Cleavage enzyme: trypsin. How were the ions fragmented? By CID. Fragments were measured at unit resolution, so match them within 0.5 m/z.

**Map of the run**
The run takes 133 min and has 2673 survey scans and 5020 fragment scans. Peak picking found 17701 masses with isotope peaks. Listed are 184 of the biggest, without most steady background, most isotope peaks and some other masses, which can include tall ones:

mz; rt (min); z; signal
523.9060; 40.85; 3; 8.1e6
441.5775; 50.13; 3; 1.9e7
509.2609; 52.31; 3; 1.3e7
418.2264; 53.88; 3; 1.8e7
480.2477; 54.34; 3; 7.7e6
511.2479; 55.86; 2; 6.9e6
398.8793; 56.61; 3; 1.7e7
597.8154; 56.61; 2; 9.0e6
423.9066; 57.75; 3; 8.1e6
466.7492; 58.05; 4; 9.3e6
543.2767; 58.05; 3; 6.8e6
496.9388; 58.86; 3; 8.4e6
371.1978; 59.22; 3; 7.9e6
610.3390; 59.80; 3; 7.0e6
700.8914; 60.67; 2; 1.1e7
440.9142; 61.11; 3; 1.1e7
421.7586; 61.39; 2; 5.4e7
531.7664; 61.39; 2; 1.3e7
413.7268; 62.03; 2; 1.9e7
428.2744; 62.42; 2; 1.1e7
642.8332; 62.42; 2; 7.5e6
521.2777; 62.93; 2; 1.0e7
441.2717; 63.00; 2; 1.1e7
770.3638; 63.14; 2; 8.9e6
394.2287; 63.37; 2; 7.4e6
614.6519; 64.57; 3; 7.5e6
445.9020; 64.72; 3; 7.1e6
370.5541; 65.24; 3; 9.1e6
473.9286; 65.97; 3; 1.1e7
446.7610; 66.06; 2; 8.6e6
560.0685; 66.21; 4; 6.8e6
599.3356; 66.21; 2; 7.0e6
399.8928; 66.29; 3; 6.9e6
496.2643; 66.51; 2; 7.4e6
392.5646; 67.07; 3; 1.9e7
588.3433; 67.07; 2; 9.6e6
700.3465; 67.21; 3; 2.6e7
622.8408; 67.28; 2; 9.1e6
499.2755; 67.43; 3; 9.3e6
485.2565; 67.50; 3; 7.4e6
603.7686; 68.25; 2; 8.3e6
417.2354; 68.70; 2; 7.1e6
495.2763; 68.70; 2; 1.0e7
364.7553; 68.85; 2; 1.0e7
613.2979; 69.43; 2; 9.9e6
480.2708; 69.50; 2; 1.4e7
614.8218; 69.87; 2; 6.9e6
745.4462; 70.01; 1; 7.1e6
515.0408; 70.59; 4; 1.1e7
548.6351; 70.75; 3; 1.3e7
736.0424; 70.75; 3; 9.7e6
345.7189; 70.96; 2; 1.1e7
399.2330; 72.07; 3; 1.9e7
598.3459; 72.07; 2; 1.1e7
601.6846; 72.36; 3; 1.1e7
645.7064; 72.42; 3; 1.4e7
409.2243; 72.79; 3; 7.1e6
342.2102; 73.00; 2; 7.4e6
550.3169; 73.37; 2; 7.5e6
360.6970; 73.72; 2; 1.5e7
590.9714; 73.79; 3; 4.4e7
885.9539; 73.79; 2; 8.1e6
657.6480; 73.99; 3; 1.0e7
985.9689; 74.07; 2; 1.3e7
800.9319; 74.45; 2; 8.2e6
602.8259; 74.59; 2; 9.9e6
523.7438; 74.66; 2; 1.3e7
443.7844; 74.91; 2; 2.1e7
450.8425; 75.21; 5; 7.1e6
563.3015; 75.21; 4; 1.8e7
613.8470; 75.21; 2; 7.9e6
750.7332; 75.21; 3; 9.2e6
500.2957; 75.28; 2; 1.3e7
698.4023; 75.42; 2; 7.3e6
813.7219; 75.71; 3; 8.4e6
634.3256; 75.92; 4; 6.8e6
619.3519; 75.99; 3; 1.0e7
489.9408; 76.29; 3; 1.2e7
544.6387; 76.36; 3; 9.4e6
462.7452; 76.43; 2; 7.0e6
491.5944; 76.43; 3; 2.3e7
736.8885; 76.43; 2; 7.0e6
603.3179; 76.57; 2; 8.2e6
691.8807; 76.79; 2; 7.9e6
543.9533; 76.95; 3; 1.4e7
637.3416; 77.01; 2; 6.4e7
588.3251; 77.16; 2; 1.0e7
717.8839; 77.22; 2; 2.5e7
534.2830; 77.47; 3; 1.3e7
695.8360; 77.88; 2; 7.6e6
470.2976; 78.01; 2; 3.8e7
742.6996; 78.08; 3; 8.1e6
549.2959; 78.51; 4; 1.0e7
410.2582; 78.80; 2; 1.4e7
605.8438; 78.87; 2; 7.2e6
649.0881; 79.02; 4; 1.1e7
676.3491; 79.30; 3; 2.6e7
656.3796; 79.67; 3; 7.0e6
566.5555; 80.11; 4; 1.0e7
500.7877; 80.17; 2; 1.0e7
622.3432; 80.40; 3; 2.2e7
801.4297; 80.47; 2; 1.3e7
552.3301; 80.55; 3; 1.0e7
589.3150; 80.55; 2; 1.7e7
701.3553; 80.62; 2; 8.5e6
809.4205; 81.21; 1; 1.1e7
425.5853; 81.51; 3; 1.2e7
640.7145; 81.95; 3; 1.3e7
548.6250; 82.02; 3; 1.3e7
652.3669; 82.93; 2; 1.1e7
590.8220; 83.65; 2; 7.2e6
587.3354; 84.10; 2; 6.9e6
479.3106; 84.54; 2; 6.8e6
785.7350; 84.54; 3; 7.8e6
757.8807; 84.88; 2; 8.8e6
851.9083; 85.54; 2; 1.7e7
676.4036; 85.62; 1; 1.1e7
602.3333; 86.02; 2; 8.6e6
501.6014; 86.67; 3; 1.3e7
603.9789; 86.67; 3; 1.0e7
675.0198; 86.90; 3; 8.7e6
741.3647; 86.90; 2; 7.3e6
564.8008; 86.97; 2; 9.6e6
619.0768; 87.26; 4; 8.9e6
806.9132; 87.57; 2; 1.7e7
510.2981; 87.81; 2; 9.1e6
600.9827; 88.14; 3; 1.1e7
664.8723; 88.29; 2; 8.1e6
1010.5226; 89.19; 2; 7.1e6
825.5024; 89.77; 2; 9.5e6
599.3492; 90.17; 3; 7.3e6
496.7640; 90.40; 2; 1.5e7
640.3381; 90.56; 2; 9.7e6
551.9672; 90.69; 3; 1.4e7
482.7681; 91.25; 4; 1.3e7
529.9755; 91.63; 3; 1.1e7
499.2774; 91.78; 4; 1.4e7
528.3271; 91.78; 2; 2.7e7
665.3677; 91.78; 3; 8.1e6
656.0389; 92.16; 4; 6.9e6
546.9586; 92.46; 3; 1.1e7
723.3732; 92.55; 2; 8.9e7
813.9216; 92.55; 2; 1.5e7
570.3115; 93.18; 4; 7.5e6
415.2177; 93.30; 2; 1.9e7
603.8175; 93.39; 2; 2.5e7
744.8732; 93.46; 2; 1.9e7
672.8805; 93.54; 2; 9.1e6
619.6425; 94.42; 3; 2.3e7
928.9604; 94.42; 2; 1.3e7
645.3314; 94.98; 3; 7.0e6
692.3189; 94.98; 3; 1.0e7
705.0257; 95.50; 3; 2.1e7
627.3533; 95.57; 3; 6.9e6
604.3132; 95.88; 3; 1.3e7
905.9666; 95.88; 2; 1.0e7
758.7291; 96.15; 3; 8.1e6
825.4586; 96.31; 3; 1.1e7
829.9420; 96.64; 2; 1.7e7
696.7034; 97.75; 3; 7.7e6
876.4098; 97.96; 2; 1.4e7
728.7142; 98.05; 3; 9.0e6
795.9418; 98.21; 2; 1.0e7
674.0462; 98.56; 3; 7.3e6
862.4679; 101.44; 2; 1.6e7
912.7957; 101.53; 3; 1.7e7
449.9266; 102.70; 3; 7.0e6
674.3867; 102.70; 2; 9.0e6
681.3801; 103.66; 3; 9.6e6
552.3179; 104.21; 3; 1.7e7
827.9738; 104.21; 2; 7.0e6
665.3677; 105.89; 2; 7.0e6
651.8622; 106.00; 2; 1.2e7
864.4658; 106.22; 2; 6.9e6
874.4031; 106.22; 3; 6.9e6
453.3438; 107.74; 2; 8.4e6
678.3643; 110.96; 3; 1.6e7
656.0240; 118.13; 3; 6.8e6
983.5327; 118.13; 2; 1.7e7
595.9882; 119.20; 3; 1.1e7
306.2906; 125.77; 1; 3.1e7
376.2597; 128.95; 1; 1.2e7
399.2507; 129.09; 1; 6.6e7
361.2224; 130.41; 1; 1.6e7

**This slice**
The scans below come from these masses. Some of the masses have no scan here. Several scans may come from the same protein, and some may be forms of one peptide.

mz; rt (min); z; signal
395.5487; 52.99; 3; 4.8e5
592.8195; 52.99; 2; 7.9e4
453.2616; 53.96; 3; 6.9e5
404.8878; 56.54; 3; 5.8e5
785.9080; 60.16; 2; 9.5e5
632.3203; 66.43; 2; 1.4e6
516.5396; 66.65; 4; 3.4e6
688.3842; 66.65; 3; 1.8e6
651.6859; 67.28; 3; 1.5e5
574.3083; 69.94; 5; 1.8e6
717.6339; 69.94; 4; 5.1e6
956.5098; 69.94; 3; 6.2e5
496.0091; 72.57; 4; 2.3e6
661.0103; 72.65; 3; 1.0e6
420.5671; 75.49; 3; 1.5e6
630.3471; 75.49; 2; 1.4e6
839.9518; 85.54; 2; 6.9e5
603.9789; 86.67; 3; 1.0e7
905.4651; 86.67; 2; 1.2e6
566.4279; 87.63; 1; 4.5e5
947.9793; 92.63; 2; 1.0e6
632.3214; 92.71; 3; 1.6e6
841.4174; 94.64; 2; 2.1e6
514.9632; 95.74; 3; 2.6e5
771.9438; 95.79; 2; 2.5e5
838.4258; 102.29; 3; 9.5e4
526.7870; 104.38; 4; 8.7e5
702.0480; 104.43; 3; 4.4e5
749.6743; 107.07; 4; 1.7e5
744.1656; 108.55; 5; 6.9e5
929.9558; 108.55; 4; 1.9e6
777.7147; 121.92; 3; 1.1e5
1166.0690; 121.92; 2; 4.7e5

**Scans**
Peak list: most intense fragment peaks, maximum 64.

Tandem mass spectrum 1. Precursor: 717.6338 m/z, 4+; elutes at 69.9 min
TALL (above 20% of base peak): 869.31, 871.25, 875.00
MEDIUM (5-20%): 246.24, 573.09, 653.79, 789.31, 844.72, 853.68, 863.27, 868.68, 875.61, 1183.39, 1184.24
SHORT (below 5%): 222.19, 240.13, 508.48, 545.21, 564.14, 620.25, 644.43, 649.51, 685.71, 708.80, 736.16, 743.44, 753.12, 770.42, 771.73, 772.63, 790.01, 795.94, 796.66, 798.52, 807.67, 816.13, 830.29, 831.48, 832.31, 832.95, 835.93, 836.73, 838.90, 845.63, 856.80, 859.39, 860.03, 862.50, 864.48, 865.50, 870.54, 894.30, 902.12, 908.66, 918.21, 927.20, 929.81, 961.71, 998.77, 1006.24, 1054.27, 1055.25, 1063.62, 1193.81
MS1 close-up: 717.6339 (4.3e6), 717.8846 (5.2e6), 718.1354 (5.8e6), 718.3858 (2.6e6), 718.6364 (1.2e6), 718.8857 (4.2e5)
Peak labels: y2+ +VK = 246.24; y5+ +ALD = 545.21; y6+ +V = 644.43; y7+ +V = 743.44; y10++ +SGK = 508.48; y16++ = 816.13; y17++ +G = 844.72; y19++ +AV = 929.81; b17++ = 862.50; b18++ +E = 927.20; b26+++ = 875.00; b2-H2O+ = 240.13; y26+++ or y8+ = 871.25
Possible identities:
- EKPQEGEIVAVGSGARDESGKVVALDVK (confidence 0.99)

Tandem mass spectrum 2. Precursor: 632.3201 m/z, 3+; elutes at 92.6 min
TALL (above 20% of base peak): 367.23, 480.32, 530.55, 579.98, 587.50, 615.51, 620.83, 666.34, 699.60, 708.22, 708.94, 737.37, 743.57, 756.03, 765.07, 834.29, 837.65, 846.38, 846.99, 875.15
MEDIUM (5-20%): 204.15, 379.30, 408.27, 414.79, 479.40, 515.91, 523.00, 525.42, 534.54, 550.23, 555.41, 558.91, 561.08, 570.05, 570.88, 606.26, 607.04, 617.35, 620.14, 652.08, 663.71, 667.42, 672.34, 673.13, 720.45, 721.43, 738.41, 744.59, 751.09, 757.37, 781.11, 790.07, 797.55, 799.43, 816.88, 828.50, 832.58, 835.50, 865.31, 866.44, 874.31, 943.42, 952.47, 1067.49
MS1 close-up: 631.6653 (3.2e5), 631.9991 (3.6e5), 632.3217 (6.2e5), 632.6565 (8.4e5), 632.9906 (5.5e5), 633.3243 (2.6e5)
Peak labels: y2+ +GK = 204.15; y3+ +Y = 367.23; y4+ +L = 480.32; y5+ +W = 666.34; y6+ +A = 737.37; y8+ +SQ = 952.47; y9+ +D = 1067.49; y9++ = 534.54; y10++ +A = 570.05; b5+ = 555.41; b7+ +AM = 757.37; b7++ = 379.30; b8+ +A = 828.50; b8++ = 414.79; b9+ +D = 943.42; b10++ +S = 515.91; b11++ +Q = 579.98; b12++ +A = 615.51; b13++ +W = 708.22; b14++ +L = 765.07; b15++ +Y = 846.38; b16++ +G = 875.15; y9-H2O++ = 525.42; y15-H2O++ = 832.58; b11-H2O++ = 570.88; b13-H2O++ = 699.60; b14-H2O++ = 756.03; b15-H2O++ = 837.65; y5+ M+1 = 667.42; y6+ M+1 = 738.41
Possible identities:
- GRLIDAMADSQAWLYGK (confidence 0.99)

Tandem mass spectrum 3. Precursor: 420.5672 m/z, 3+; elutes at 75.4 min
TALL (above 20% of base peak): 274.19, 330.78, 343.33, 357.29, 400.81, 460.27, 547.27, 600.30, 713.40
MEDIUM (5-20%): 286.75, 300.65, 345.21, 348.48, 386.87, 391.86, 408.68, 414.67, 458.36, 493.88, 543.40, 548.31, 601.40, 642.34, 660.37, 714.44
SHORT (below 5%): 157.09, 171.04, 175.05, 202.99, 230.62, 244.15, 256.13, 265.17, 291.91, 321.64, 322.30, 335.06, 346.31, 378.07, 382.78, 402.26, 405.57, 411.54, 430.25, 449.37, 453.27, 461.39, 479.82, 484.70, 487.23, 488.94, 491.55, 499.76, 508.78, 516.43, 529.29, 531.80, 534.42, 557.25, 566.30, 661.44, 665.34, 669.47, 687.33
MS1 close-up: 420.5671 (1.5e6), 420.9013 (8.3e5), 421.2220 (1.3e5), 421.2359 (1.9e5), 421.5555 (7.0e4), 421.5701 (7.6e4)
Peak labels: y1+ +R = 175.05; y2+ +V = 274.19; y3+ +A = 345.21; y4+ +D = 460.27; y5+ +S = 547.27; y6+ +I = 660.37; y6++ = 330.78; y9++ +WGL = 508.78; b2+ +SR = 244.15; b3+ +W = 430.25; b4+ +G = 487.23; b5+ +L = 600.30; b5++ = 300.65; b6+ +I = 713.40; b6++ = 357.29; b7++ +S = 400.81; b8++ +D = 458.36; b9++ +A = 493.88; b10++ +V = 543.40; y5-H2O+ = 529.29; y6-H2O+ = 642.34; b6-H2O++ = 348.48; y4+ M+1 = 461.39; y5+ M+1 = 548.31; b5+ M+1 = 601.40; y6+ M+1 = 661.44; b6+ M+1 = 714.44
Possible identities:
- SRWGLISDAVR (confidence 0.99)

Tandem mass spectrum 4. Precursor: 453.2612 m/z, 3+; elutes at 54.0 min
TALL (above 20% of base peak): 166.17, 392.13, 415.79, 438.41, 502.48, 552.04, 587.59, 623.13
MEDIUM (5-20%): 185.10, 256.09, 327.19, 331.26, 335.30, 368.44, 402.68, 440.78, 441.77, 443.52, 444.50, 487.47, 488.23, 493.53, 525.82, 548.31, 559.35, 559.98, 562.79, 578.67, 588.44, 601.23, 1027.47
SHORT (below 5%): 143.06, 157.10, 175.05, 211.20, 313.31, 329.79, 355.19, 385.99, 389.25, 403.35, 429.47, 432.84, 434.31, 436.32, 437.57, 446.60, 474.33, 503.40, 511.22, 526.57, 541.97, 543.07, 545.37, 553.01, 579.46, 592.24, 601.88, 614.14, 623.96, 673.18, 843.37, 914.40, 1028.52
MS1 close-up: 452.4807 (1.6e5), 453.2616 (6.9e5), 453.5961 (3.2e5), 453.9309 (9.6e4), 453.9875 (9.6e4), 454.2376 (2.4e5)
Peak labels: y1+ +R = 175.05; y2+ +R = 331.26; y2++ = 166.17; y7++ = 402.68; y8++ +A = 438.41; y9++ +K = 502.48; y10++ +V = 552.04; y11++ +A = 587.59; y11+++ = 392.13; y12++ +A = 623.13; y12+++ = 415.79; b2+ +IA = 185.10; b3+ +A = 256.09; b4+ +V = 355.19; b11+ = 1027.47; b12++ +R = 592.24; y9-H2O++ or y9-NH3++ = 493.53; y11-H2O++ or y11-NH3++ = 578.67; b11+ M+1 = 1028.52
Possible identities:
- IAAVKAPGFGDRR (confidence 0.99)

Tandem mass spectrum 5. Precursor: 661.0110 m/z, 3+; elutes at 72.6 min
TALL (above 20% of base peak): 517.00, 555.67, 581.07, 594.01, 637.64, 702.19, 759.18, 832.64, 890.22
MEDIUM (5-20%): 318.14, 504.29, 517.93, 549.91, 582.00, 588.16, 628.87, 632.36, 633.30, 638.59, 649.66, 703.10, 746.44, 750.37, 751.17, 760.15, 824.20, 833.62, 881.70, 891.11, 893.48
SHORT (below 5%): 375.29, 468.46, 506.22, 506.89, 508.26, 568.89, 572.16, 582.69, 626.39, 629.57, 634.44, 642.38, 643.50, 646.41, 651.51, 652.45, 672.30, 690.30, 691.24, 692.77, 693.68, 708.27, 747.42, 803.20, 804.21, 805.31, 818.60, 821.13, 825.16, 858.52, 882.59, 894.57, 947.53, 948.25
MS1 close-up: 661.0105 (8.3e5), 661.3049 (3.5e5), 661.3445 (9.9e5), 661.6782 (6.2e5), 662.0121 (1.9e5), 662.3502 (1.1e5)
Peak labels: y8++ = 517.00; y10++ +LK = 637.64; y11++ +E = 702.19; y12++ +N = 759.18; y13++ +F = 832.64; y13+++ = 555.67; y14++ +D = 890.22; y14+++ = 594.01; y15++ +D = 947.53; y15+++ = 632.36; b3+ +SDD = 318.14; b6+ +FNE = 708.27; y9++ or b10++ = 581.07
Possible identities:
- SDDFNELKPNRYTIIR (confidence 0.99)

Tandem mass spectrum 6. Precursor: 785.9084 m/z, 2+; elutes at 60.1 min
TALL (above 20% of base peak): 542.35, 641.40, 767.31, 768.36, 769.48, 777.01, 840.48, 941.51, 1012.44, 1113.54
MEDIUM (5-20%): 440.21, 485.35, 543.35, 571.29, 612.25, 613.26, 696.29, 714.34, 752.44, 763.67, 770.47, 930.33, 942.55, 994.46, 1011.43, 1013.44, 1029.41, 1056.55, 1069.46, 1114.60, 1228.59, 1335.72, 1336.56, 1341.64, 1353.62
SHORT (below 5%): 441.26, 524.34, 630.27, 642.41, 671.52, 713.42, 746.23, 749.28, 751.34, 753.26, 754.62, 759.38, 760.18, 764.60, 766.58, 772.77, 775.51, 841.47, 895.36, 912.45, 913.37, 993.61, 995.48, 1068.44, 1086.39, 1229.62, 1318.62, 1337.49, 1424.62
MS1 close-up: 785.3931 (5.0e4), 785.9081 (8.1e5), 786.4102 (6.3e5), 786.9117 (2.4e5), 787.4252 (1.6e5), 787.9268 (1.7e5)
Peak labels: y5+ = 485.35; y6+ +G = 542.35; y7+ +V = 641.40; y8+ +Q = 769.48; y9+ +A = 840.48; y10+ +T = 941.51; y11+ +D = 1056.55; y12+ +G = 1113.54; y13+ +D = 1228.59; y14+ +I = 1341.64; y14++ = 671.52; b6+ = 630.27; b9+ +TAQ = 930.33; b10+ +V = 1029.41; b11+ +G = 1086.39; b14+ +PGI = 1353.62; b15+ +A = 1424.62; y6-H2O+ = 524.34; y8-NH3+ = 752.44; b4-H2O+ = 440.21; b6-H2O+ = 612.25; b7-NH3+ = 714.34; b9-H2O+ = 912.45; b10-H2O+ = 1011.43; b10-NH3+ = 1012.44; b11-H2O+ = 1068.44; b11-NH3+ = 1069.46; b14-H2O+ = 1335.72; b14-NH3+ = 1336.56; parent-H2O++ = 777.01; y6+ M+1 = 543.35; y7+ M+1 = 642.41; y8-NH3+ M+1 = 753.26; y8+ M+1 = 770.47; y9+ M+1 = 841.47; y10+ M+1 = 942.55; b10-NH3+ M+1 = 1013.44; y12+ M+1 = 1114.60; y13+ M+1 = 1229.62; b14-NH3+ M+1 = 1337.49
Possible identities:
- QTIDGDTAQVGPGIAK (confidence 0.99)

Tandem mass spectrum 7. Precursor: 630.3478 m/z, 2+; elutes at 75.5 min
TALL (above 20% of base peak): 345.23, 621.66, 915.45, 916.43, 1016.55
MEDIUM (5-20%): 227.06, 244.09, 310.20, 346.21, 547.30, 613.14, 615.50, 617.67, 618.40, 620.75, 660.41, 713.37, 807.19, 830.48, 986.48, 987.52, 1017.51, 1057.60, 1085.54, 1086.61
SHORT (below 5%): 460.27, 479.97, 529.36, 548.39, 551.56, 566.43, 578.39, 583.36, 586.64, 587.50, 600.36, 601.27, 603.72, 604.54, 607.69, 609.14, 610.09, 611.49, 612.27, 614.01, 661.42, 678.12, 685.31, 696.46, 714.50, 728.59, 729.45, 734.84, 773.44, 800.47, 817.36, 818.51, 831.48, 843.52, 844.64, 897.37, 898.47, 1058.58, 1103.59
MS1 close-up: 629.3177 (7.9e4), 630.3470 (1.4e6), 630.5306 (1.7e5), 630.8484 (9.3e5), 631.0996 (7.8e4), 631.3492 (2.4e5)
The same neutral mass as scan 3, at another charge and at about the same time. Recurring here: that scan's b2+, b5+, b6+, y3+, y4+, y5+ and y6+.
Peak labels: y3+ +AVR = 345.23; y4+ +D = 460.27; y5+ +S = 547.30; y6+ +I = 660.41; y7+ +L = 773.44; y8+ +G = 830.48; y9+ +W = 1016.55; b2+ +SR = 244.09; b5+ +WGL = 600.36; b6+ +I = 713.37; b7+ +S = 800.47; b8+ +D = 915.45; b9+ +A = 986.48; b10+ +V = 1085.54; y5-H2O+ = 529.36; b2-NH3+ = 227.06; b5-NH3+ = 583.36; b6-NH3+ = 696.46; b8-H2O+ = 897.37; a10+ = 1057.60; parent-H2O++ = 621.66; y5+ M+1 = 548.39; y6+ M+1 = 661.42; b6+ M+1 = 714.50; y8+ M+1 = 831.48; b8+ M+1 = 916.43; b9+ M+1 = 987.52; y9+ M+1 = 1017.51; b10+ M+1 = 1086.61
Possible identities:
- SRWGLISDAVR (confidence 0.99)

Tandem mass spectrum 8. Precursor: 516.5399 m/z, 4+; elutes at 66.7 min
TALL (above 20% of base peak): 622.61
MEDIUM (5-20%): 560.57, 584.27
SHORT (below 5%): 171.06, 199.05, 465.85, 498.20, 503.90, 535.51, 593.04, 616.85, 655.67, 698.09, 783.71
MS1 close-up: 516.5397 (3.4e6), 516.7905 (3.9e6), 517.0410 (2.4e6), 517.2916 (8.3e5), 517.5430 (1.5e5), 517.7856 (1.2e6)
Peak labels: y10++ = 535.51; y11++ +D = 593.04; y13++ +PI = 698.09; y13+++ = 465.85; y14+++ +N = 503.90; y16+++ +LG = 560.57; y18+++ +DA = 622.61; y19+++ +V = 655.67; b2+ +VV = 199.05; b5+ +DAL = 498.20; a2+ = 171.06
Possible identities:
- VVDALGNPIDGKGPINATRR (confidence 0.99)

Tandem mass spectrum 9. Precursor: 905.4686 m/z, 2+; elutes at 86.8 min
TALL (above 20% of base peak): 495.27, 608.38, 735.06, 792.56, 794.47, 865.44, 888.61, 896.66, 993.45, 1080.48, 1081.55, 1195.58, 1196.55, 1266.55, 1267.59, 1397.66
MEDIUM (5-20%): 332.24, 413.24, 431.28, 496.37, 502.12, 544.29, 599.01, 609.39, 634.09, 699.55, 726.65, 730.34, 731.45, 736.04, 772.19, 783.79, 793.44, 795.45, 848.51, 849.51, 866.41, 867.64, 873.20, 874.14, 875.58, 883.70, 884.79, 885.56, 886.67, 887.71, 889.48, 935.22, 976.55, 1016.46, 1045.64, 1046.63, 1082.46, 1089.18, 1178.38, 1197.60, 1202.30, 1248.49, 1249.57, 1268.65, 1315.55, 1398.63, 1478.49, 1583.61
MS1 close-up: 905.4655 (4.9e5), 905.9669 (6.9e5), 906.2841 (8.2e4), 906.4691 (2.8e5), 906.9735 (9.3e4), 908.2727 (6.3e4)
Peak labels: y3+ +GKK = 332.24; y4+ +Y = 495.27; y5+ +L = 608.38; y6+ +W = 794.47; y7+ +A = 865.44; y8+ +Q = 993.45; y9+ +S = 1080.48; y10+ +D = 1195.58; y11+ +A = 1266.55; y11++ = 634.09; y12+ +M = 1397.66; y12++ = 699.55; y13++ +A = 735.06; y14+ +D = 1583.61; y14++ = 792.56; b4+ = 413.24; b5+ +M = 544.29; b7+ +AD = 730.34; b10+ +SQA = 1016.46; b12+ +WL = 1315.55; b13+ +Y = 1478.49; y7-NH3+ = 848.51; y8-NH3+ = 976.55; parent-H2O++ = 896.66; y4+ M+1 = 496.37; y5+ M+1 = 609.39; b7+ M+1 = 731.45; y6+ M+1 = 795.45; y7+ M+1 = 866.41; y9+ M+1 = 1081.55; y10+ M+1 = 1196.55; y11+ M+1 = 1267.59; y12+ M+1 = 1398.63
Possible identities:
- LIDAMADSQAWLYGKK (confidence 0.99)

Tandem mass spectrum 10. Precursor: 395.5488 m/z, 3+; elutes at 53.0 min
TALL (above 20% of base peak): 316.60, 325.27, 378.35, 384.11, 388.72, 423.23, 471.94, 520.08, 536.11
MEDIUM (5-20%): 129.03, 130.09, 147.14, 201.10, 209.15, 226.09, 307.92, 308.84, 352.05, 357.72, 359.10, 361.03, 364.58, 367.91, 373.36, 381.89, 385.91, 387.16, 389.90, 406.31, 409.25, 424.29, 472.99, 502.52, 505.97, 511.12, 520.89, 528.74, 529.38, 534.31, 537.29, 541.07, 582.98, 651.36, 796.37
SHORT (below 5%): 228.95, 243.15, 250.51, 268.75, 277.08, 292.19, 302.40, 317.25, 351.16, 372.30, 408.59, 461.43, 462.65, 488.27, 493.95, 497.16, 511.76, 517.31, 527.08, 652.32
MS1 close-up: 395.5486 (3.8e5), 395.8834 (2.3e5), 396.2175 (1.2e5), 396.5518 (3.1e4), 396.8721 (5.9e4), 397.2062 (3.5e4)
Peak labels: y1+ +K = 147.14; y3+ +FE = 423.23; y4++ +I = 268.75; y5+ +D = 651.36; y7++ +YK = 471.94; y8++ +K = 536.11; b2+ +NK = 243.15; b4+ +YK = 534.31; b5++ +D = 325.27; b6++ +I = 381.89; b8++ +FE = 520.08; y1-H2O+ = 129.03; b2-NH3+ = 226.09; a3+ = 378.35; b8-H2O++ or b8-NH3++ = 511.12; y3+ M+1 = 424.29; y5+ M+1 = 652.32
Possible identities:
- NKYKDIFEK (confidence 0.99)

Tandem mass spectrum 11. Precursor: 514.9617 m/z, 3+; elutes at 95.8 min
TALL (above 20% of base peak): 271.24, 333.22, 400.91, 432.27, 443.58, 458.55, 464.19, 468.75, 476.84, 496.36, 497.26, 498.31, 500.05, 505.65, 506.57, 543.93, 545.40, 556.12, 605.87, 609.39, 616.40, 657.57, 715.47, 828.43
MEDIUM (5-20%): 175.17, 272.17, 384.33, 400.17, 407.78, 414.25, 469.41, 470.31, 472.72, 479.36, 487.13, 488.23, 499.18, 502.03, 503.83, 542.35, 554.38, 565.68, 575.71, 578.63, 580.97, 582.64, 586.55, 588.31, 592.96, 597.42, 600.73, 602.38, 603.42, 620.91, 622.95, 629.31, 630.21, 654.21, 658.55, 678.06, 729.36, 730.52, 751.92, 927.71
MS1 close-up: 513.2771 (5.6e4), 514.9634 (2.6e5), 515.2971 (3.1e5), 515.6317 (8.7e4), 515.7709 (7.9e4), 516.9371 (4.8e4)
Peak labels: y3+ +DAK = 333.22; y4+ +V = 432.27; y5+ +L = 545.40; y6+ +A = 616.40; y7+ +V = 715.47; y8++ +V = 407.78; y9++ +A = 443.58; b7+ = 729.36; b8+ +V = 828.43; b9++ +V = 464.19; b10++ +A = 500.05; b11++ +L = 556.12; b12++ +V = 605.87; y4-H2O+ = 414.25
Possible identities:
- AKTELDAVVALVDAK (confidence 0.99)

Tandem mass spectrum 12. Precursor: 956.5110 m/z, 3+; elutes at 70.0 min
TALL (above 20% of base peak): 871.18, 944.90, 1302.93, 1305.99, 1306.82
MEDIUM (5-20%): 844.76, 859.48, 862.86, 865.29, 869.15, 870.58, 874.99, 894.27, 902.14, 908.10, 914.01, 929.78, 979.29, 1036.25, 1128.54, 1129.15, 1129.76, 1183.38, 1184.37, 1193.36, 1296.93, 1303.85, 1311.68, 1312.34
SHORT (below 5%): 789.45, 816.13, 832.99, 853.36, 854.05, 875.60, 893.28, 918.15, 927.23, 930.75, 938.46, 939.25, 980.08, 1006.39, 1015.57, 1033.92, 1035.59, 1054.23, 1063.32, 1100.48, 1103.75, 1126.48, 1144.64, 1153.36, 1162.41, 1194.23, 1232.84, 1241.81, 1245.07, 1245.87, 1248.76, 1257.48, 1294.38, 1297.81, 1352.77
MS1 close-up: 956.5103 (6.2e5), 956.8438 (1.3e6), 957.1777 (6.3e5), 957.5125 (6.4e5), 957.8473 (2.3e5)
Peak labels: y10+ = 1015.57; y11+ +E = 1144.64; y17++ = 844.76; y19++ +AV = 929.78; y23++ = 1128.54; y24++ +E = 1193.36; y26++ +PQ = 1305.99; y26+++ = 871.18; b26-H2O++ = 1302.93
Possible identities:
- EKPQEGEIVAVGSGARDESGKVVALDVK (confidence 0.99)

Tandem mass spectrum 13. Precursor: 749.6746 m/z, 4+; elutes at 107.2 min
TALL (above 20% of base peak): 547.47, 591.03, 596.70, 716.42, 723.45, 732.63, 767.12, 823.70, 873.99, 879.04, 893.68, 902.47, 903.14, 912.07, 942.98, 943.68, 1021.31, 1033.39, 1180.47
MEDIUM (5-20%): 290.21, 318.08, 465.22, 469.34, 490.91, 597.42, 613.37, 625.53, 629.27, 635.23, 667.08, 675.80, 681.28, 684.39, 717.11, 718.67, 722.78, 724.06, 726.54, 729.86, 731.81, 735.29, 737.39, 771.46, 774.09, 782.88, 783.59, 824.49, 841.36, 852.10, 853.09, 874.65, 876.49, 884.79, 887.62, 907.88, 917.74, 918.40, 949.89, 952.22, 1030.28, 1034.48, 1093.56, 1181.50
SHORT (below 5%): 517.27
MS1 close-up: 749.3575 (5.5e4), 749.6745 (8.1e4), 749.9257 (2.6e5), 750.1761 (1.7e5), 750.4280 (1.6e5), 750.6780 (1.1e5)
Peak labels: y4+ = 517.27; y8+ = 887.62; y12++ = 716.42; y13++ +T = 767.12; y14++ +I = 823.70; y15++ +T = 873.99; y16++ +G = 902.47; y17++ +V = 952.22; y17+++ = 635.23; y19++ +GV = 1030.28; b5+ = 613.37; b8++ +QPV = 469.34; b10+ +GV = 1093.56; b10++ = 547.47; b12++ +VG = 625.53; b13++ +T = 675.80; b14++ +I = 732.63; b15++ +T = 782.88; y16-H2O++ = 893.68; b13-H2O++ = 667.08; b15-H2O++ = 774.09; b6-H2O+ or b14-H2O++ = 723.45
Possible identities:
- MIVIRQPVGVVGTITPWNFPAAMITRK (confidence 0.99)

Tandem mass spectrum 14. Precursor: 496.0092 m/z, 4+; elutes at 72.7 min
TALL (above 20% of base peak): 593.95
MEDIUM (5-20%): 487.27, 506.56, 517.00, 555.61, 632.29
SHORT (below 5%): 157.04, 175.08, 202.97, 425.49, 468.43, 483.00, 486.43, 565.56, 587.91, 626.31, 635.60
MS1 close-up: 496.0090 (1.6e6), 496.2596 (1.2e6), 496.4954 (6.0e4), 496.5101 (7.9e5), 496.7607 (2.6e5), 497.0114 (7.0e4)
Same neutral mass as scan 5, at another charge and at about the same time. The peaks in common include that scan's y8++, y13+++, y14+++ and y15+++.
Peak labels: y8++ = 517.00; y10+++ +LK = 425.49; y12+++ +NE = 506.56; y13+++ +F = 555.61; y14+++ +D = 593.95; y15+++ +D = 632.29; b2+ +SD = 202.97
Possible identities:
- SDDFNELKPNRYTIIR (confidence 0.99)

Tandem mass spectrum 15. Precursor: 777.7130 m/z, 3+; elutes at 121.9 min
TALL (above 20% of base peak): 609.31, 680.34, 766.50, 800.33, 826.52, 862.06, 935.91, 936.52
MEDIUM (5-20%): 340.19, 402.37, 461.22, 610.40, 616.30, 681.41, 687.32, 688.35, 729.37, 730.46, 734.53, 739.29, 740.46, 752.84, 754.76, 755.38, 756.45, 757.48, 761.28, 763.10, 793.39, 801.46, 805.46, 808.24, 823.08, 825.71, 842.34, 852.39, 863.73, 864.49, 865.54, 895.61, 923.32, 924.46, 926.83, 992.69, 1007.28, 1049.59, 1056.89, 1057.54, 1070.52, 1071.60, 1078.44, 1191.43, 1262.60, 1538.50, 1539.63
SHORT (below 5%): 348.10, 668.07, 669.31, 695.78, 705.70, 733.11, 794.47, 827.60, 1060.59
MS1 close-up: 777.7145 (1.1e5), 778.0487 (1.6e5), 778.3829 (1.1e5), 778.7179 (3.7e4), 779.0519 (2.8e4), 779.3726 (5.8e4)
Peak labels: y5+ = 609.31; y6+ +A = 680.34; y7+ +L = 793.39; y8+ +A = 864.49; y13++ = 766.50; y14++ +L = 823.08; y16++ +PE = 935.91; y17++ +L = 992.69; y18++ +E = 1056.89; b4+ = 461.22; b6+ +PE = 687.32; b7+ +L = 800.33; b9+ +PY = 1060.59; b12++ +DYE = 734.53; b14++ +AL = 826.52; b15++ +A = 862.06; b18++ +PFM = 1049.59; y13-H2O++ = 757.48; y5+ M+1 = 610.40; y6+ M+1 = 681.41; y7+ M+1 = 794.47; b7+ M+1 = 801.46; y8+ M+1 = 865.54
Possible identities:
- AFELPELPYDYEALAPFMSK (confidence 0.99)

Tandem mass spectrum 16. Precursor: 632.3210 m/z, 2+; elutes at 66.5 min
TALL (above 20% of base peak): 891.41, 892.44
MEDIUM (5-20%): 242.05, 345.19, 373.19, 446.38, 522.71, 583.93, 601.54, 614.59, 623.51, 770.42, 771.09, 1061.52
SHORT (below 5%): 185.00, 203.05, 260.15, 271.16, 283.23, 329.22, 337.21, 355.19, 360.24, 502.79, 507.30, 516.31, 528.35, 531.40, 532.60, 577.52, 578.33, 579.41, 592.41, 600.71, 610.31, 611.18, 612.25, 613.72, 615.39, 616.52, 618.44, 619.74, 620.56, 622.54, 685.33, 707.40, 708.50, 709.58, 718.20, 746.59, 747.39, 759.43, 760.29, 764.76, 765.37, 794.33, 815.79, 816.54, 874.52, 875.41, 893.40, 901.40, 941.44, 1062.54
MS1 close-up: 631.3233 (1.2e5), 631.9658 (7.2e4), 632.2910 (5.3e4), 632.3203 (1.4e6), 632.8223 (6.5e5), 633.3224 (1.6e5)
Peak labels: y4+ = 507.30; y6+ +AE = 707.40; y7+ +S = 794.33; y8+ +P = 891.41; y8++ = 446.38; y10++ +GL = 531.40; b3+ +TTG = 260.15; b4+ +L = 373.19; b3-H2O+ = 242.05; b4-H2O+ = 355.19; a4+ = 345.19; parent-H2O++ = 623.51; y8+ M+1 = 892.44
Possible identities:
- TTGLPSAEFANR (confidence 0.99)

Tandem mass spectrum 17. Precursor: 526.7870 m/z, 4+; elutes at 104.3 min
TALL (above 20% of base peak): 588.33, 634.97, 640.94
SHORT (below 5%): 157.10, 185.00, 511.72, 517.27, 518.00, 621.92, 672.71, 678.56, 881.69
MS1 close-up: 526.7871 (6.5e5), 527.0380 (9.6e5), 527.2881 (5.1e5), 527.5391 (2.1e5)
Peak labels: y16++ = 881.69; y16+++ = 588.33; y18+++ +GT = 640.94; b2+ +AL = 185.00; y18-H2O+++ = 634.97; a2+ = 157.10
Possible identities:
- ALGTPMFADAIKEAVAWGKK (confidence 0.90)

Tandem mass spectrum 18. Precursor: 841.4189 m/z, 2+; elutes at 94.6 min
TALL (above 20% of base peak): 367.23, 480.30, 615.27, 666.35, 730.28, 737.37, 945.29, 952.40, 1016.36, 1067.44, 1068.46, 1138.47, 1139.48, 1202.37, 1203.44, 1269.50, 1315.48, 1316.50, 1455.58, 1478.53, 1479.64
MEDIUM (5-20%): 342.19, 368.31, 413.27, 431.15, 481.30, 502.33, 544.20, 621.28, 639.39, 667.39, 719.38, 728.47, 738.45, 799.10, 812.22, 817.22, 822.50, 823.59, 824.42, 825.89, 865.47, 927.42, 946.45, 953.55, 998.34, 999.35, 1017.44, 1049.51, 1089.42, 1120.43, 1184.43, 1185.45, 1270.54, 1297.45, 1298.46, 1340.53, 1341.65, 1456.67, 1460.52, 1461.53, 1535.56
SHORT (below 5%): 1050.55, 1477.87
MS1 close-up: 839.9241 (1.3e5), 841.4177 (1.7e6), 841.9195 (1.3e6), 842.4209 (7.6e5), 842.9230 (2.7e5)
Compared with scan 9, this peptide measures about 128.10 Da lighter. The peaks in common include scan 9's b4+, b5+, b7+, b10+, b12+ and b13+. Moved by the same mass: scan 9's y4+ to 367.23 (y3+ here), y5+ to 480.30 (y4+ here), y6+ to 666.35 (y5+ here), y7+ to 737.37 (y6+ here), y8+ to 865.47 (y7+ here).
Peak labels: y3+ +YGK = 367.23; y4+ +L = 480.30; y5+ +W = 666.35; y6+ +A = 737.37; y7+ +Q = 865.47; y8+ +S = 952.40; y9+ +D = 1067.44; y10+ +A = 1138.47; y11+ +M = 1269.50; y12+ +A = 1340.53; y13+ +D = 1455.58; y13++ = 728.47; b3+ +LID = 342.19; b4+ +A = 413.27; b5+ +M = 544.20; b6+ +A = 615.27; b7+ +D = 730.28; b8+ +S = 817.22; b9+ +Q = 945.29; b10+ +A = 1016.36; b11+ +W = 1202.37; b12+ +L = 1315.48; b13+ +Y = 1478.53; b14+ +G = 1535.56; y9-H2O+ = 1049.51; y10-H2O+ = 1120.43; b9-H2O+ = 927.42; b10-H2O+ = 998.34; b11-H2O+ = 1184.43; b13-H2O+ = 1460.52; y3+ M+1 = 368.31; y4+ M+1 = 481.30; y5+ M+1 = 667.39; y6+ M+1 = 738.45; b9+ M+1 = 946.45; y8+ M+1 = 953.55; b10+ M+1 = 1017.44; y9-H2O+ M+1 = 1050.55; y9+ M+1 = 1068.46; y10+ M+1 = 1139.48; b11+ M+1 = 1203.44; y11+ M+1 = 1270.54; b12+ M+1 = 1316.50; y12+ M+1 = 1341.65; y13+ M+1 = 1456.67; b13-H2O+ M+1 = 1461.53; b13+ M+1 = 1479.64
Possible identities:
- LIDAMADSQAWLYGK (confidence 0.99)

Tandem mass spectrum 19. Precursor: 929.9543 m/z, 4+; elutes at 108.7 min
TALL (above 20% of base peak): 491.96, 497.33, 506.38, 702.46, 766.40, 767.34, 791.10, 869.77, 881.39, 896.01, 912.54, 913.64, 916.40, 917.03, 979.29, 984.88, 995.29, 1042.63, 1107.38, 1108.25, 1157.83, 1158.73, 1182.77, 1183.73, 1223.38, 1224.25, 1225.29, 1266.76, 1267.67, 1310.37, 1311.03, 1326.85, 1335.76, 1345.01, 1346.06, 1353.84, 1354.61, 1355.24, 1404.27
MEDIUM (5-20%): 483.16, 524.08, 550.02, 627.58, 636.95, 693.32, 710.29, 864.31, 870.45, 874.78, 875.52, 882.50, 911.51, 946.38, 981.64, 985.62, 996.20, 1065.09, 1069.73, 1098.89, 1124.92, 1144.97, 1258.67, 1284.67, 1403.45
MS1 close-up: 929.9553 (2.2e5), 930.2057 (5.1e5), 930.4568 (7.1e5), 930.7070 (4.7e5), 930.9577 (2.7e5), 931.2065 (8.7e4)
Peak labels: y7+ = 766.40; y8+ +D = 881.39; y15++ = 791.10; y20++ = 1042.63; y21++ +E = 1107.38; y22++ +T = 1157.83; y23++ +M = 1223.38; y24++ +S = 1266.76; y25++ +S = 1310.37; b8+ = 912.54; b9++ +V = 506.38; b10++ +S = 550.02; b12++ +SS = 636.95; b13++ +M = 702.46; b23++ = 1182.77; b25+++ +KN = 869.77; b31+++ = 1065.09; y12-H2O+ = 1335.76; y8-NH3+ or y16++ = 864.31; b18++ or b27+++ = 946.38; y19++ or b28+++ = 984.88; y26++ or y12+ = 1353.84; y27++ or b13+ = 1403.45; y7+ M+1 = 767.34; y8+ M+1 = 882.50
Possible identities:
- HFKEPSSVVSSSMTEDAAVFGGLKNMVDGLANTYK (confidence 0.99)

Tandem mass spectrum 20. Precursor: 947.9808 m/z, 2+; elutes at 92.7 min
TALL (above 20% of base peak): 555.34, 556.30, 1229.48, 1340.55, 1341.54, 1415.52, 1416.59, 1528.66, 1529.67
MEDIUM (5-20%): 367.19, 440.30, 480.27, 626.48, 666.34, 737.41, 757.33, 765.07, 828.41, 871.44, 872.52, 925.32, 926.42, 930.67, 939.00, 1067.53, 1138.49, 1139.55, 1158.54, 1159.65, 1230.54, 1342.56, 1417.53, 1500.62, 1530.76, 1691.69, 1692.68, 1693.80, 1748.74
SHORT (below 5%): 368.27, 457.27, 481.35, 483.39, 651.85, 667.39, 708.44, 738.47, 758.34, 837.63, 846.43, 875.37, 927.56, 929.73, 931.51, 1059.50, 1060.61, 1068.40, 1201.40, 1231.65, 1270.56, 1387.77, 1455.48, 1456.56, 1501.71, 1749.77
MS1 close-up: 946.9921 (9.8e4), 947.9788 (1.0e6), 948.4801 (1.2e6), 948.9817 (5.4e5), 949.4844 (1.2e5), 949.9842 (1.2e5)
Same neutral mass as scan 2, at another charge and at about the same time. The peaks in common include that scan's b5+, b7+, b8+, y3+, y4+, y5+, y6+ and y9+.
Peak labels: y3+ +YGK = 367.19; y4+ +L = 480.27; y5+ +W = 666.34; y6+ +A = 737.41; y9+ +DSQ = 1067.53; y10+ +A = 1138.49; y12+ +AM = 1340.55; y13+ +D = 1455.48; b4+ = 440.30; b5+ +D = 555.34; b7+ +AM = 757.33; b8+ +A = 828.41; b11+ +DSQ = 1158.54; b12+ +A = 1229.48; b13+ +W = 1415.52; b14+ +L = 1528.66; b15+ +Y = 1691.69; b16+ +G = 1748.74; b9-H2O+ = 925.32; a14+ = 1500.62; parent-H2O++ = 939.00; y3+ M+1 = 368.27; y4+ M+1 = 481.35; b5+ M+1 = 556.30; y5+ M+1 = 667.39; y6+ M+1 = 738.47; b7+ M+1 = 758.34; y9+ M+1 = 1068.40; y10+ M+1 = 1139.55; b11+ M+1 = 1159.65; b12+ M+1 = 1230.54; y12+ M+1 = 1341.54; b13+ M+1 = 1416.59; y13+ M+1 = 1456.56; b14+ M+1 = 1529.67; b15+ M+1 = 1692.68; b16+ M+1 = 1749.77
Possible identities:
- GRLIDAMADSQAWLYGK (confidence 0.99)

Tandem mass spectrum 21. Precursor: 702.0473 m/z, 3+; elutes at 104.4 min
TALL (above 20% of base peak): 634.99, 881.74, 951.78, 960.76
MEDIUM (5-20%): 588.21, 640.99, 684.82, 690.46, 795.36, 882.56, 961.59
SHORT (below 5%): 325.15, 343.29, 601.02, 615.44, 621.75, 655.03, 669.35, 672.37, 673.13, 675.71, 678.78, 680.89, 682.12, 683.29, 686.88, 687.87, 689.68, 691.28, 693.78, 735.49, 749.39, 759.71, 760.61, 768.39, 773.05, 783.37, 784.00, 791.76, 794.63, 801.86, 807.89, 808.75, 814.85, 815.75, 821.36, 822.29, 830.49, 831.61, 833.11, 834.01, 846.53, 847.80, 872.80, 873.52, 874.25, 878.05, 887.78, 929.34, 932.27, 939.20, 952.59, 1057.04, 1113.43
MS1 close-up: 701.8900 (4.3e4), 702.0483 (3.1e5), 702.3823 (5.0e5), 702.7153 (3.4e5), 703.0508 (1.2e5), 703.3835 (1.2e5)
Same neutral mass as scan 17, in a different charge state and at about the same time. The peaks in common include scan 17's y16++, y16+++ and y18+++.
Peak labels: y15++ = 833.11; y16++ +P = 881.74; y16+++ = 588.21; y17++ +T = 932.27; y17+++ = 621.75; y18++ +G = 960.76; y18+++ = 640.99; b4+ = 343.29; y13-H2O++ = 684.82; y18-H2O++ = 951.78; y18-H2O+++ = 634.99; b17-H2O++ = 878.05; a7+ = 690.46
Possible identities:
- ALGTPMFADAIKEAVAWGKK (confidence 0.90)

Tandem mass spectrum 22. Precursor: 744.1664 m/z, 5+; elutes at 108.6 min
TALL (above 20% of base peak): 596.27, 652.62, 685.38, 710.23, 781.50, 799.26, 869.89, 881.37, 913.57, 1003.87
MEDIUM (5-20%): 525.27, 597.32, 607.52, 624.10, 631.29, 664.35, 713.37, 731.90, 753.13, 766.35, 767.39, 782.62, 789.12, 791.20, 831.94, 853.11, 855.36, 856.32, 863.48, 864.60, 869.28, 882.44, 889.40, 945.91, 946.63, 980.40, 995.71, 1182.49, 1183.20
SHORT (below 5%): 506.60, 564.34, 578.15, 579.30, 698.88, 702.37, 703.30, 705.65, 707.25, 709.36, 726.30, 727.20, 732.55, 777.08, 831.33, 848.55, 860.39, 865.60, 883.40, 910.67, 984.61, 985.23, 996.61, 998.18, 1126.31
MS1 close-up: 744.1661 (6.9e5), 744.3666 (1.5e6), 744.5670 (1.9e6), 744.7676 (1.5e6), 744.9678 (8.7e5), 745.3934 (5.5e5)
Same neutral mass as scan 19, at another charge and at about the same time. The peaks in common include scan 19's b23++, y7+, y8+ and y15++.
Peak labels: y4+ = 525.27; y5+ +A = 596.27; y7+ +GL = 766.35; y8+ +D = 881.37; y9+ +V = 980.40; y15++ = 791.20; y16++ +F = 864.60; b6+ = 726.30; b14++ = 753.13; b18++ = 945.91; b18+++ = 631.29; b19++ +V = 995.71; b23++ = 1182.49; b29+++ = 1003.87; y17++ or b26+++ = 913.57; y5+ M+1 = 597.32; y7+ M+1 = 767.39; y8+ M+1 = 882.44
Possible identities:
- HFKEPSSVVSSSMTEDAAVFGGLKNMVDGLANTYK (confidence 0.99)

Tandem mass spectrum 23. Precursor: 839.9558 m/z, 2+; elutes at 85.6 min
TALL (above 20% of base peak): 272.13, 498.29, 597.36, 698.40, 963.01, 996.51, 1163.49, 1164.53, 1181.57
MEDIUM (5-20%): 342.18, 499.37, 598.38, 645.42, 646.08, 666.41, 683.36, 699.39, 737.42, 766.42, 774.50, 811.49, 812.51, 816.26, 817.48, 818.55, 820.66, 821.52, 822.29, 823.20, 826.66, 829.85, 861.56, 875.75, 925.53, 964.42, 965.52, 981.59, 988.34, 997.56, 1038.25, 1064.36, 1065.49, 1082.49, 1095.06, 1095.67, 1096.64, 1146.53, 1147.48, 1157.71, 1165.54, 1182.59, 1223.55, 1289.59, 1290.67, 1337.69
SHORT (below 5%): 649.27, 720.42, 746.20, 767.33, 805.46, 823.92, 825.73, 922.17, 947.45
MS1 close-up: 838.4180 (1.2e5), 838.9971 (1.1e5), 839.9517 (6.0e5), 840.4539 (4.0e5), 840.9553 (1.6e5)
Peak labels: y2+ +PR = 272.13; y4+ +PE = 498.29; y5+ +V = 597.36; y6+ +T = 698.40; y7+ +I = 811.49; y8+ +N = 925.53; y9+ +A = 996.51; y10+ +V = 1095.67; y12+ +NQ = 1337.69; y14++ +PL = 774.50; b3+ +MPL = 342.18; b6+ +NQV = 683.36; b9+ +ANI = 981.59; b10+ +T = 1082.49; b11+ +V = 1181.57; b6-NH3+ = 666.41; b7-NH3+ = 737.42; b9-NH3+ = 964.42; b10-NH3+ = 1065.49; b11-NH3+ = 1164.53; y4+ M+1 = 499.37; y5+ M+1 = 598.38; y6+ M+1 = 699.39; y7+ M+1 = 812.51; b9-NH3+ M+1 = 965.52; y9+ M+1 = 997.56; y10+ M+1 = 1096.64; b11-NH3+ M+1 = 1165.54; b11+ M+1 = 1182.59
Possible identities:
- MPLNQVANITVPEPR (confidence 0.99)

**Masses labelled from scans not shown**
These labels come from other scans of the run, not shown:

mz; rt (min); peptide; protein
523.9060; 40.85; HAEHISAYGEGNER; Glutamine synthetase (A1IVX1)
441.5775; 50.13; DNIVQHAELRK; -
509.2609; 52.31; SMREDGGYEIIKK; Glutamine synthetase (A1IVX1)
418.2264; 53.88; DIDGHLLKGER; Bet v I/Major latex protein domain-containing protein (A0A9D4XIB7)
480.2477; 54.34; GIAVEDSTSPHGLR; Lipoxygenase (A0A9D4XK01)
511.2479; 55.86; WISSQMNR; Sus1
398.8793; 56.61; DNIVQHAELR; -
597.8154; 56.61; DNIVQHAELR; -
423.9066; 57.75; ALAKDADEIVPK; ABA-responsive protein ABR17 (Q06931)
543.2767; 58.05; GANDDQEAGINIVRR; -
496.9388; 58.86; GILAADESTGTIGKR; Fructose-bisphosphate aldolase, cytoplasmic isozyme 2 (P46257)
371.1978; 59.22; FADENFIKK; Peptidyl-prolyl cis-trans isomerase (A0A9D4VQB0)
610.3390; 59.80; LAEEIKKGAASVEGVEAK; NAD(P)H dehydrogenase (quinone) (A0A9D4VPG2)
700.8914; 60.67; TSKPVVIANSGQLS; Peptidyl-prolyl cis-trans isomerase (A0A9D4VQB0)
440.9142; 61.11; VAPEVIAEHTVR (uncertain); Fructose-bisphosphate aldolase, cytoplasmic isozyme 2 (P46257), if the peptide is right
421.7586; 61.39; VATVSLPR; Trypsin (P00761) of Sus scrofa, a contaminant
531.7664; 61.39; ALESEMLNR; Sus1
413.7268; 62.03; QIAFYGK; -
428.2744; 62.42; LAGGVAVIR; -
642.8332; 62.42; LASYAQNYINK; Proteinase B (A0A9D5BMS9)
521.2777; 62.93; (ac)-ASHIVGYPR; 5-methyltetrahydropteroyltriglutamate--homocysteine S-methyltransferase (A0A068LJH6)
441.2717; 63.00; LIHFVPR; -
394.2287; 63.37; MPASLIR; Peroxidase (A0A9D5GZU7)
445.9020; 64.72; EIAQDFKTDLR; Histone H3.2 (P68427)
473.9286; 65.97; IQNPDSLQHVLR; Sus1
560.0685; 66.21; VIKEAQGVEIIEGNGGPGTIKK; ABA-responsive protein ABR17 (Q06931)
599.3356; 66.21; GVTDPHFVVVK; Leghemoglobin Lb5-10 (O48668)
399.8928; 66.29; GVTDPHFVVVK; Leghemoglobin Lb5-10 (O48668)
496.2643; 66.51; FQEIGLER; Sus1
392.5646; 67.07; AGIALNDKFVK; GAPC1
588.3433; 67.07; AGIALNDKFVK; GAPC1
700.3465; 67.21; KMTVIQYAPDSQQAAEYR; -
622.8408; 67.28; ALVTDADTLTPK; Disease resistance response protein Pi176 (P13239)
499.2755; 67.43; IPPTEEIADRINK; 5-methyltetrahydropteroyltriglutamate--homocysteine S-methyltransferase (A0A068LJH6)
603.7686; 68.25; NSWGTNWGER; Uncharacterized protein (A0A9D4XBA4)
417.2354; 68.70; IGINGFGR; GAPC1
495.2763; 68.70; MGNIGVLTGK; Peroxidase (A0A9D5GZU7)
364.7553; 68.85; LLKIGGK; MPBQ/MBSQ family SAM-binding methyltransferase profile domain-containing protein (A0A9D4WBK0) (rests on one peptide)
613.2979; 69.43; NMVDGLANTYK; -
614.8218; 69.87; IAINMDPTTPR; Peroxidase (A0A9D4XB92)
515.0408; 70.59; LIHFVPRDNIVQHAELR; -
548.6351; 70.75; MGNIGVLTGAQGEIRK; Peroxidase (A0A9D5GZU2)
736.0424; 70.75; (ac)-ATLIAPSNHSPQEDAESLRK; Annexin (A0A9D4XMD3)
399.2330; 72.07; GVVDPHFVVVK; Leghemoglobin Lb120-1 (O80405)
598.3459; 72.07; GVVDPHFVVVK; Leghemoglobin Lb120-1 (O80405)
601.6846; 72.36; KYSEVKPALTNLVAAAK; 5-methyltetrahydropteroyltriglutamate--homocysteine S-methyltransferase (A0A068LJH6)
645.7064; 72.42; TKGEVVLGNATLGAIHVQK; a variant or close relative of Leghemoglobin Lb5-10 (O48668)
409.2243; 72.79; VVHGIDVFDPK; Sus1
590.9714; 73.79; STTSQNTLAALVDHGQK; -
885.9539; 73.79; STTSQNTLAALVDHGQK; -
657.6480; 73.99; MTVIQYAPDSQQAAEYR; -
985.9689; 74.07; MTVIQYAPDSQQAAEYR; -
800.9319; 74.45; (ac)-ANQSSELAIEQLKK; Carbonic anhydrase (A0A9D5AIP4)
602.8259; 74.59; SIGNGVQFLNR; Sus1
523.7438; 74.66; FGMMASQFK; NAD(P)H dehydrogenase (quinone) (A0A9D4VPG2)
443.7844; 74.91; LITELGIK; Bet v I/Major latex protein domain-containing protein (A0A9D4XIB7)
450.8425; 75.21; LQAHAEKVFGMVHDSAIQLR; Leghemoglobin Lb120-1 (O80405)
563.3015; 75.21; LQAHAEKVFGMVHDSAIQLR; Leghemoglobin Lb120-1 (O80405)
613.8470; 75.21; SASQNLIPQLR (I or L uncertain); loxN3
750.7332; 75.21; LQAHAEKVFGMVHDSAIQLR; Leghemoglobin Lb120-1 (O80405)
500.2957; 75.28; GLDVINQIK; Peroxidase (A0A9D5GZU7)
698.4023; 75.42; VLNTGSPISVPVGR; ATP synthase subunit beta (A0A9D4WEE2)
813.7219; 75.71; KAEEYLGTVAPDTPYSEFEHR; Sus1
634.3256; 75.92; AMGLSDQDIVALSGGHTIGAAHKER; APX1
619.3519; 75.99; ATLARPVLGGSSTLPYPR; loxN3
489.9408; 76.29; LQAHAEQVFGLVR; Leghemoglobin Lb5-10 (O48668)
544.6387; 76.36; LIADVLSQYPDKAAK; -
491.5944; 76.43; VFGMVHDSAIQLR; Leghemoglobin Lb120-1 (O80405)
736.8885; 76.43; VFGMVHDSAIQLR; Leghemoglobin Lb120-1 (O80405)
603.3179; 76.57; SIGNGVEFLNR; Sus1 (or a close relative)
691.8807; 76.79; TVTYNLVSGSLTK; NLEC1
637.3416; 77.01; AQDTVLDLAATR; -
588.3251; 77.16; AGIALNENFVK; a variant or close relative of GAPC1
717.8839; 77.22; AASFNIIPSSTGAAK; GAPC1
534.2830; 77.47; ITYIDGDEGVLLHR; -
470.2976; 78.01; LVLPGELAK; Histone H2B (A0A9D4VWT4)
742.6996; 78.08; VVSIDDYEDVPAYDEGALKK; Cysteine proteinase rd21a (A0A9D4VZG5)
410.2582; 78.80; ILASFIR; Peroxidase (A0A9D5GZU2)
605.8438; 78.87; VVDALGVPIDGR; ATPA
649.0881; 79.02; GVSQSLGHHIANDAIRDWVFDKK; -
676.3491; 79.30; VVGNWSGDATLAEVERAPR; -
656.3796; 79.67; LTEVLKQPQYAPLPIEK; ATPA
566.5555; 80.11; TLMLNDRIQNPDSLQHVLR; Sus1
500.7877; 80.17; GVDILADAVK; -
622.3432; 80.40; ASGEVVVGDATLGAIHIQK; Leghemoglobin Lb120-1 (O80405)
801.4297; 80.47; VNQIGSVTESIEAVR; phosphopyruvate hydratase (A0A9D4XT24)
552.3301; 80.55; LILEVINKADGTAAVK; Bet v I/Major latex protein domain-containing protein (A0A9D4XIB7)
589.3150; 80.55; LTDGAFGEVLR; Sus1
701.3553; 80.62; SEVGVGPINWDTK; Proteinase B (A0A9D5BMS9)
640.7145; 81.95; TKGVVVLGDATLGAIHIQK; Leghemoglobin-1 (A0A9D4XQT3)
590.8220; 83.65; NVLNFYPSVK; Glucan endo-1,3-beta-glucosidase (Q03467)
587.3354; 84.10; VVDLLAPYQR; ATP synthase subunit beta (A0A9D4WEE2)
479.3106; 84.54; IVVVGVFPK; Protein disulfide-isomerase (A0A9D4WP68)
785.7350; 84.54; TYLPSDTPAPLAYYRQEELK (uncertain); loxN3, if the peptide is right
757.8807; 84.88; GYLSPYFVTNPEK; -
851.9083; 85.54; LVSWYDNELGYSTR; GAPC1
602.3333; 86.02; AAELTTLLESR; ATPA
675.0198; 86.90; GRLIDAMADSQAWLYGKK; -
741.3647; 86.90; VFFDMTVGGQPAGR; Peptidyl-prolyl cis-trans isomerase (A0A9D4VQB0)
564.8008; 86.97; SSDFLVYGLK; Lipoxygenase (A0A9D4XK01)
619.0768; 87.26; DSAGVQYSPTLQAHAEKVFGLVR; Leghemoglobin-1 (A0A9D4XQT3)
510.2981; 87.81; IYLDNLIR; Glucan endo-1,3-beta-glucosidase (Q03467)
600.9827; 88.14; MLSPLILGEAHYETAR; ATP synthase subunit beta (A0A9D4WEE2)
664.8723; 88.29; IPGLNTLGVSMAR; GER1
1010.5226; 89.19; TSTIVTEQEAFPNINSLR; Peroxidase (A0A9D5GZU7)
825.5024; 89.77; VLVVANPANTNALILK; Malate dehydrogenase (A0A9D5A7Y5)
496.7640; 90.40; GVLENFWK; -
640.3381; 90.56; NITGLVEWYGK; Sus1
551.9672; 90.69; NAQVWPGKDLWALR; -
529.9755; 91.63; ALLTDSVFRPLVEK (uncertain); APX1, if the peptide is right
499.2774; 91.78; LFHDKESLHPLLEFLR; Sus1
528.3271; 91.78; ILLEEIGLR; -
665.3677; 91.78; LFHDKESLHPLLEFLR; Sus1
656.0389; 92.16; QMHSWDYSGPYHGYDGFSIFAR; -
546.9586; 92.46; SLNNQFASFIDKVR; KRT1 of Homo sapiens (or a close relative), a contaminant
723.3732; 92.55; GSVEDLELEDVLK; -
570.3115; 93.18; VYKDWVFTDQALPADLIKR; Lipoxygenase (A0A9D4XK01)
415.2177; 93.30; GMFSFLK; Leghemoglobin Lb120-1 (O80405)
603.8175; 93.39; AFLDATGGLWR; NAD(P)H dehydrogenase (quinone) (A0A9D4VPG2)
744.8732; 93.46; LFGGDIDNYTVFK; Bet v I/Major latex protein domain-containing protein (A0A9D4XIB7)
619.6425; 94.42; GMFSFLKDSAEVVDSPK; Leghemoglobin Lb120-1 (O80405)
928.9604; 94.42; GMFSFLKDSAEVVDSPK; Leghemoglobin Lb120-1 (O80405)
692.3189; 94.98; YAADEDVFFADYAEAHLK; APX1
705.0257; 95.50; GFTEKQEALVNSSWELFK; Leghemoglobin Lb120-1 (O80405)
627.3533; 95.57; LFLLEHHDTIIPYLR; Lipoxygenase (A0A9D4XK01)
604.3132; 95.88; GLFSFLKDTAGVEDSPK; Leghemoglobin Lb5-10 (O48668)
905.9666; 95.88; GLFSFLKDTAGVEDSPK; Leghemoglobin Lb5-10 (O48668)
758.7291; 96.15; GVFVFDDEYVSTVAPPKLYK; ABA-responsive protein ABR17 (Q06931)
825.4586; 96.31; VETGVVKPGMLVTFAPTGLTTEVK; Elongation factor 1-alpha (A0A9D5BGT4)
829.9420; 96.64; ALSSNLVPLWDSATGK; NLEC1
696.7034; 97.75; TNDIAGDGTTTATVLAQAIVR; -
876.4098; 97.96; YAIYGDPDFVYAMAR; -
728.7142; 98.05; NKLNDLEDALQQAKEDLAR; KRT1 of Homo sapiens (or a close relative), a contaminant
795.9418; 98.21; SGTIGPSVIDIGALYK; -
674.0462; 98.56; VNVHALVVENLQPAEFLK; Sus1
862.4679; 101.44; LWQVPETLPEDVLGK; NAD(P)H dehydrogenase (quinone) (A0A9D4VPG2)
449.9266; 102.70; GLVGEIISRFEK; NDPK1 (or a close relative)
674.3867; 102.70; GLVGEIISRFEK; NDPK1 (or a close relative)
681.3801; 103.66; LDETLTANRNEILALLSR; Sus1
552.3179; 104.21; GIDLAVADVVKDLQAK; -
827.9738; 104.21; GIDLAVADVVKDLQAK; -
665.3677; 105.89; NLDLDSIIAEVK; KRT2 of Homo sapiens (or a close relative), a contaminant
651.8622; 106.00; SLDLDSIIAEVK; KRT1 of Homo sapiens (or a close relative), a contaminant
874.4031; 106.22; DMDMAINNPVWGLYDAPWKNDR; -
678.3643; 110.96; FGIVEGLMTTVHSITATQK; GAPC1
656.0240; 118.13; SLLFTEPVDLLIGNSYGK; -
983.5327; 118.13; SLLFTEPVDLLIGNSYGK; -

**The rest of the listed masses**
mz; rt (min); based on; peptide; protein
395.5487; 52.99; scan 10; NKYKDIFEK; -
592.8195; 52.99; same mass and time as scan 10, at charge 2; NKYKDIFEK; -
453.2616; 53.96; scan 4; IAAVKAPGFGDRR; -
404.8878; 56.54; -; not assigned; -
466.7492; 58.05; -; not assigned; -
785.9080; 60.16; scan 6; QTIDGDTAQVGPGIAK; -
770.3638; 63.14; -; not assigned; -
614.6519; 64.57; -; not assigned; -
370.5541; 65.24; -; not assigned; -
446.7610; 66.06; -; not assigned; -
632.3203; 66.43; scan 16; TTGLPSAEFANR; -
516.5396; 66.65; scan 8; VVDALGNPIDGKGPINATRR; -
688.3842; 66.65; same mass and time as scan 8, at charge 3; VVDALGNPIDGKGPINATRR; -
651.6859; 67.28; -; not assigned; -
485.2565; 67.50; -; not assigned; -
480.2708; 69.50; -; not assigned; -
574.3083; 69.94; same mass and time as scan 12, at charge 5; EKPQEGEIVAVGSGARDESGKVVALDVK; -
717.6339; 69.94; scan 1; EKPQEGEIVAVGSGARDESGKVVALDVK; -
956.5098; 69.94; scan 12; EKPQEGEIVAVGSGARDESGKVVALDVK; -
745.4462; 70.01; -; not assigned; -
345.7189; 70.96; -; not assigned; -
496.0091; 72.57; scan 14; SDDFNELKPNRYTIIR; -
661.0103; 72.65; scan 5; SDDFNELKPNRYTIIR; -
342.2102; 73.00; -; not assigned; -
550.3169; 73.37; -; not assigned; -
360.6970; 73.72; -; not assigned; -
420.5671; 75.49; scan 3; SRWGLISDAVR; -
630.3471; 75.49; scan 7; SRWGLISDAVR; -
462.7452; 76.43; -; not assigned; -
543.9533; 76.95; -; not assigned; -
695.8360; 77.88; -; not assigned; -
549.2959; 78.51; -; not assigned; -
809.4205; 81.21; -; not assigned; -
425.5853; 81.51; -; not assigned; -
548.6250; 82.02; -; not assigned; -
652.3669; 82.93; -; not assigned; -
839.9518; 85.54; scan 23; MPLNQVANITVPEPR; -
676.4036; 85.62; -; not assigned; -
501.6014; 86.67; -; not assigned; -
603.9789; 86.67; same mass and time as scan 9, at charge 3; LIDAMADSQAWLYGKK; -
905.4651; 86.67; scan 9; LIDAMADSQAWLYGKK; -
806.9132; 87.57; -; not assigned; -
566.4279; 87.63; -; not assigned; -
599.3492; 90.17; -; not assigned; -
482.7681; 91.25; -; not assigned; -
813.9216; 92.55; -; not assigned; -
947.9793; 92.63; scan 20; GRLIDAMADSQAWLYGK; -
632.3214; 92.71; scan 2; GRLIDAMADSQAWLYGK; -
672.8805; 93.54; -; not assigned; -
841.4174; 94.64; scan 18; LIDAMADSQAWLYGK; -
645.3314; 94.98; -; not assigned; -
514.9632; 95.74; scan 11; AKTELDAVVALVDAK; -
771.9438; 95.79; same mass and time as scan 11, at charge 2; AKTELDAVVALVDAK; -
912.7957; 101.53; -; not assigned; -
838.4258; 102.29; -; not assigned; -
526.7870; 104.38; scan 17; ALGTPMFADAIKEAVAWGKK; -
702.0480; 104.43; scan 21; ALGTPMFADAIKEAVAWGKK; -
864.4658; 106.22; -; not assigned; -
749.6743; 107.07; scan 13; MIVIRQPVGVVGTITPWNFPAAMITRK; -
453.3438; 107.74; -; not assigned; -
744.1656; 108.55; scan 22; HFKEPSSVVSSSMTEDAAVFGGLKNMVDGLANTYK; -
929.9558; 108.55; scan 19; HFKEPSSVVSSSMTEDAAVFGGLKNMVDGLANTYK; -
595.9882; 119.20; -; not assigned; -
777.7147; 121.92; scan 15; AFELPELPYDYEALAPFMSK; -
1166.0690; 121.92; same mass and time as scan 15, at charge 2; AFELPELPYDYEALAPFMSK; -
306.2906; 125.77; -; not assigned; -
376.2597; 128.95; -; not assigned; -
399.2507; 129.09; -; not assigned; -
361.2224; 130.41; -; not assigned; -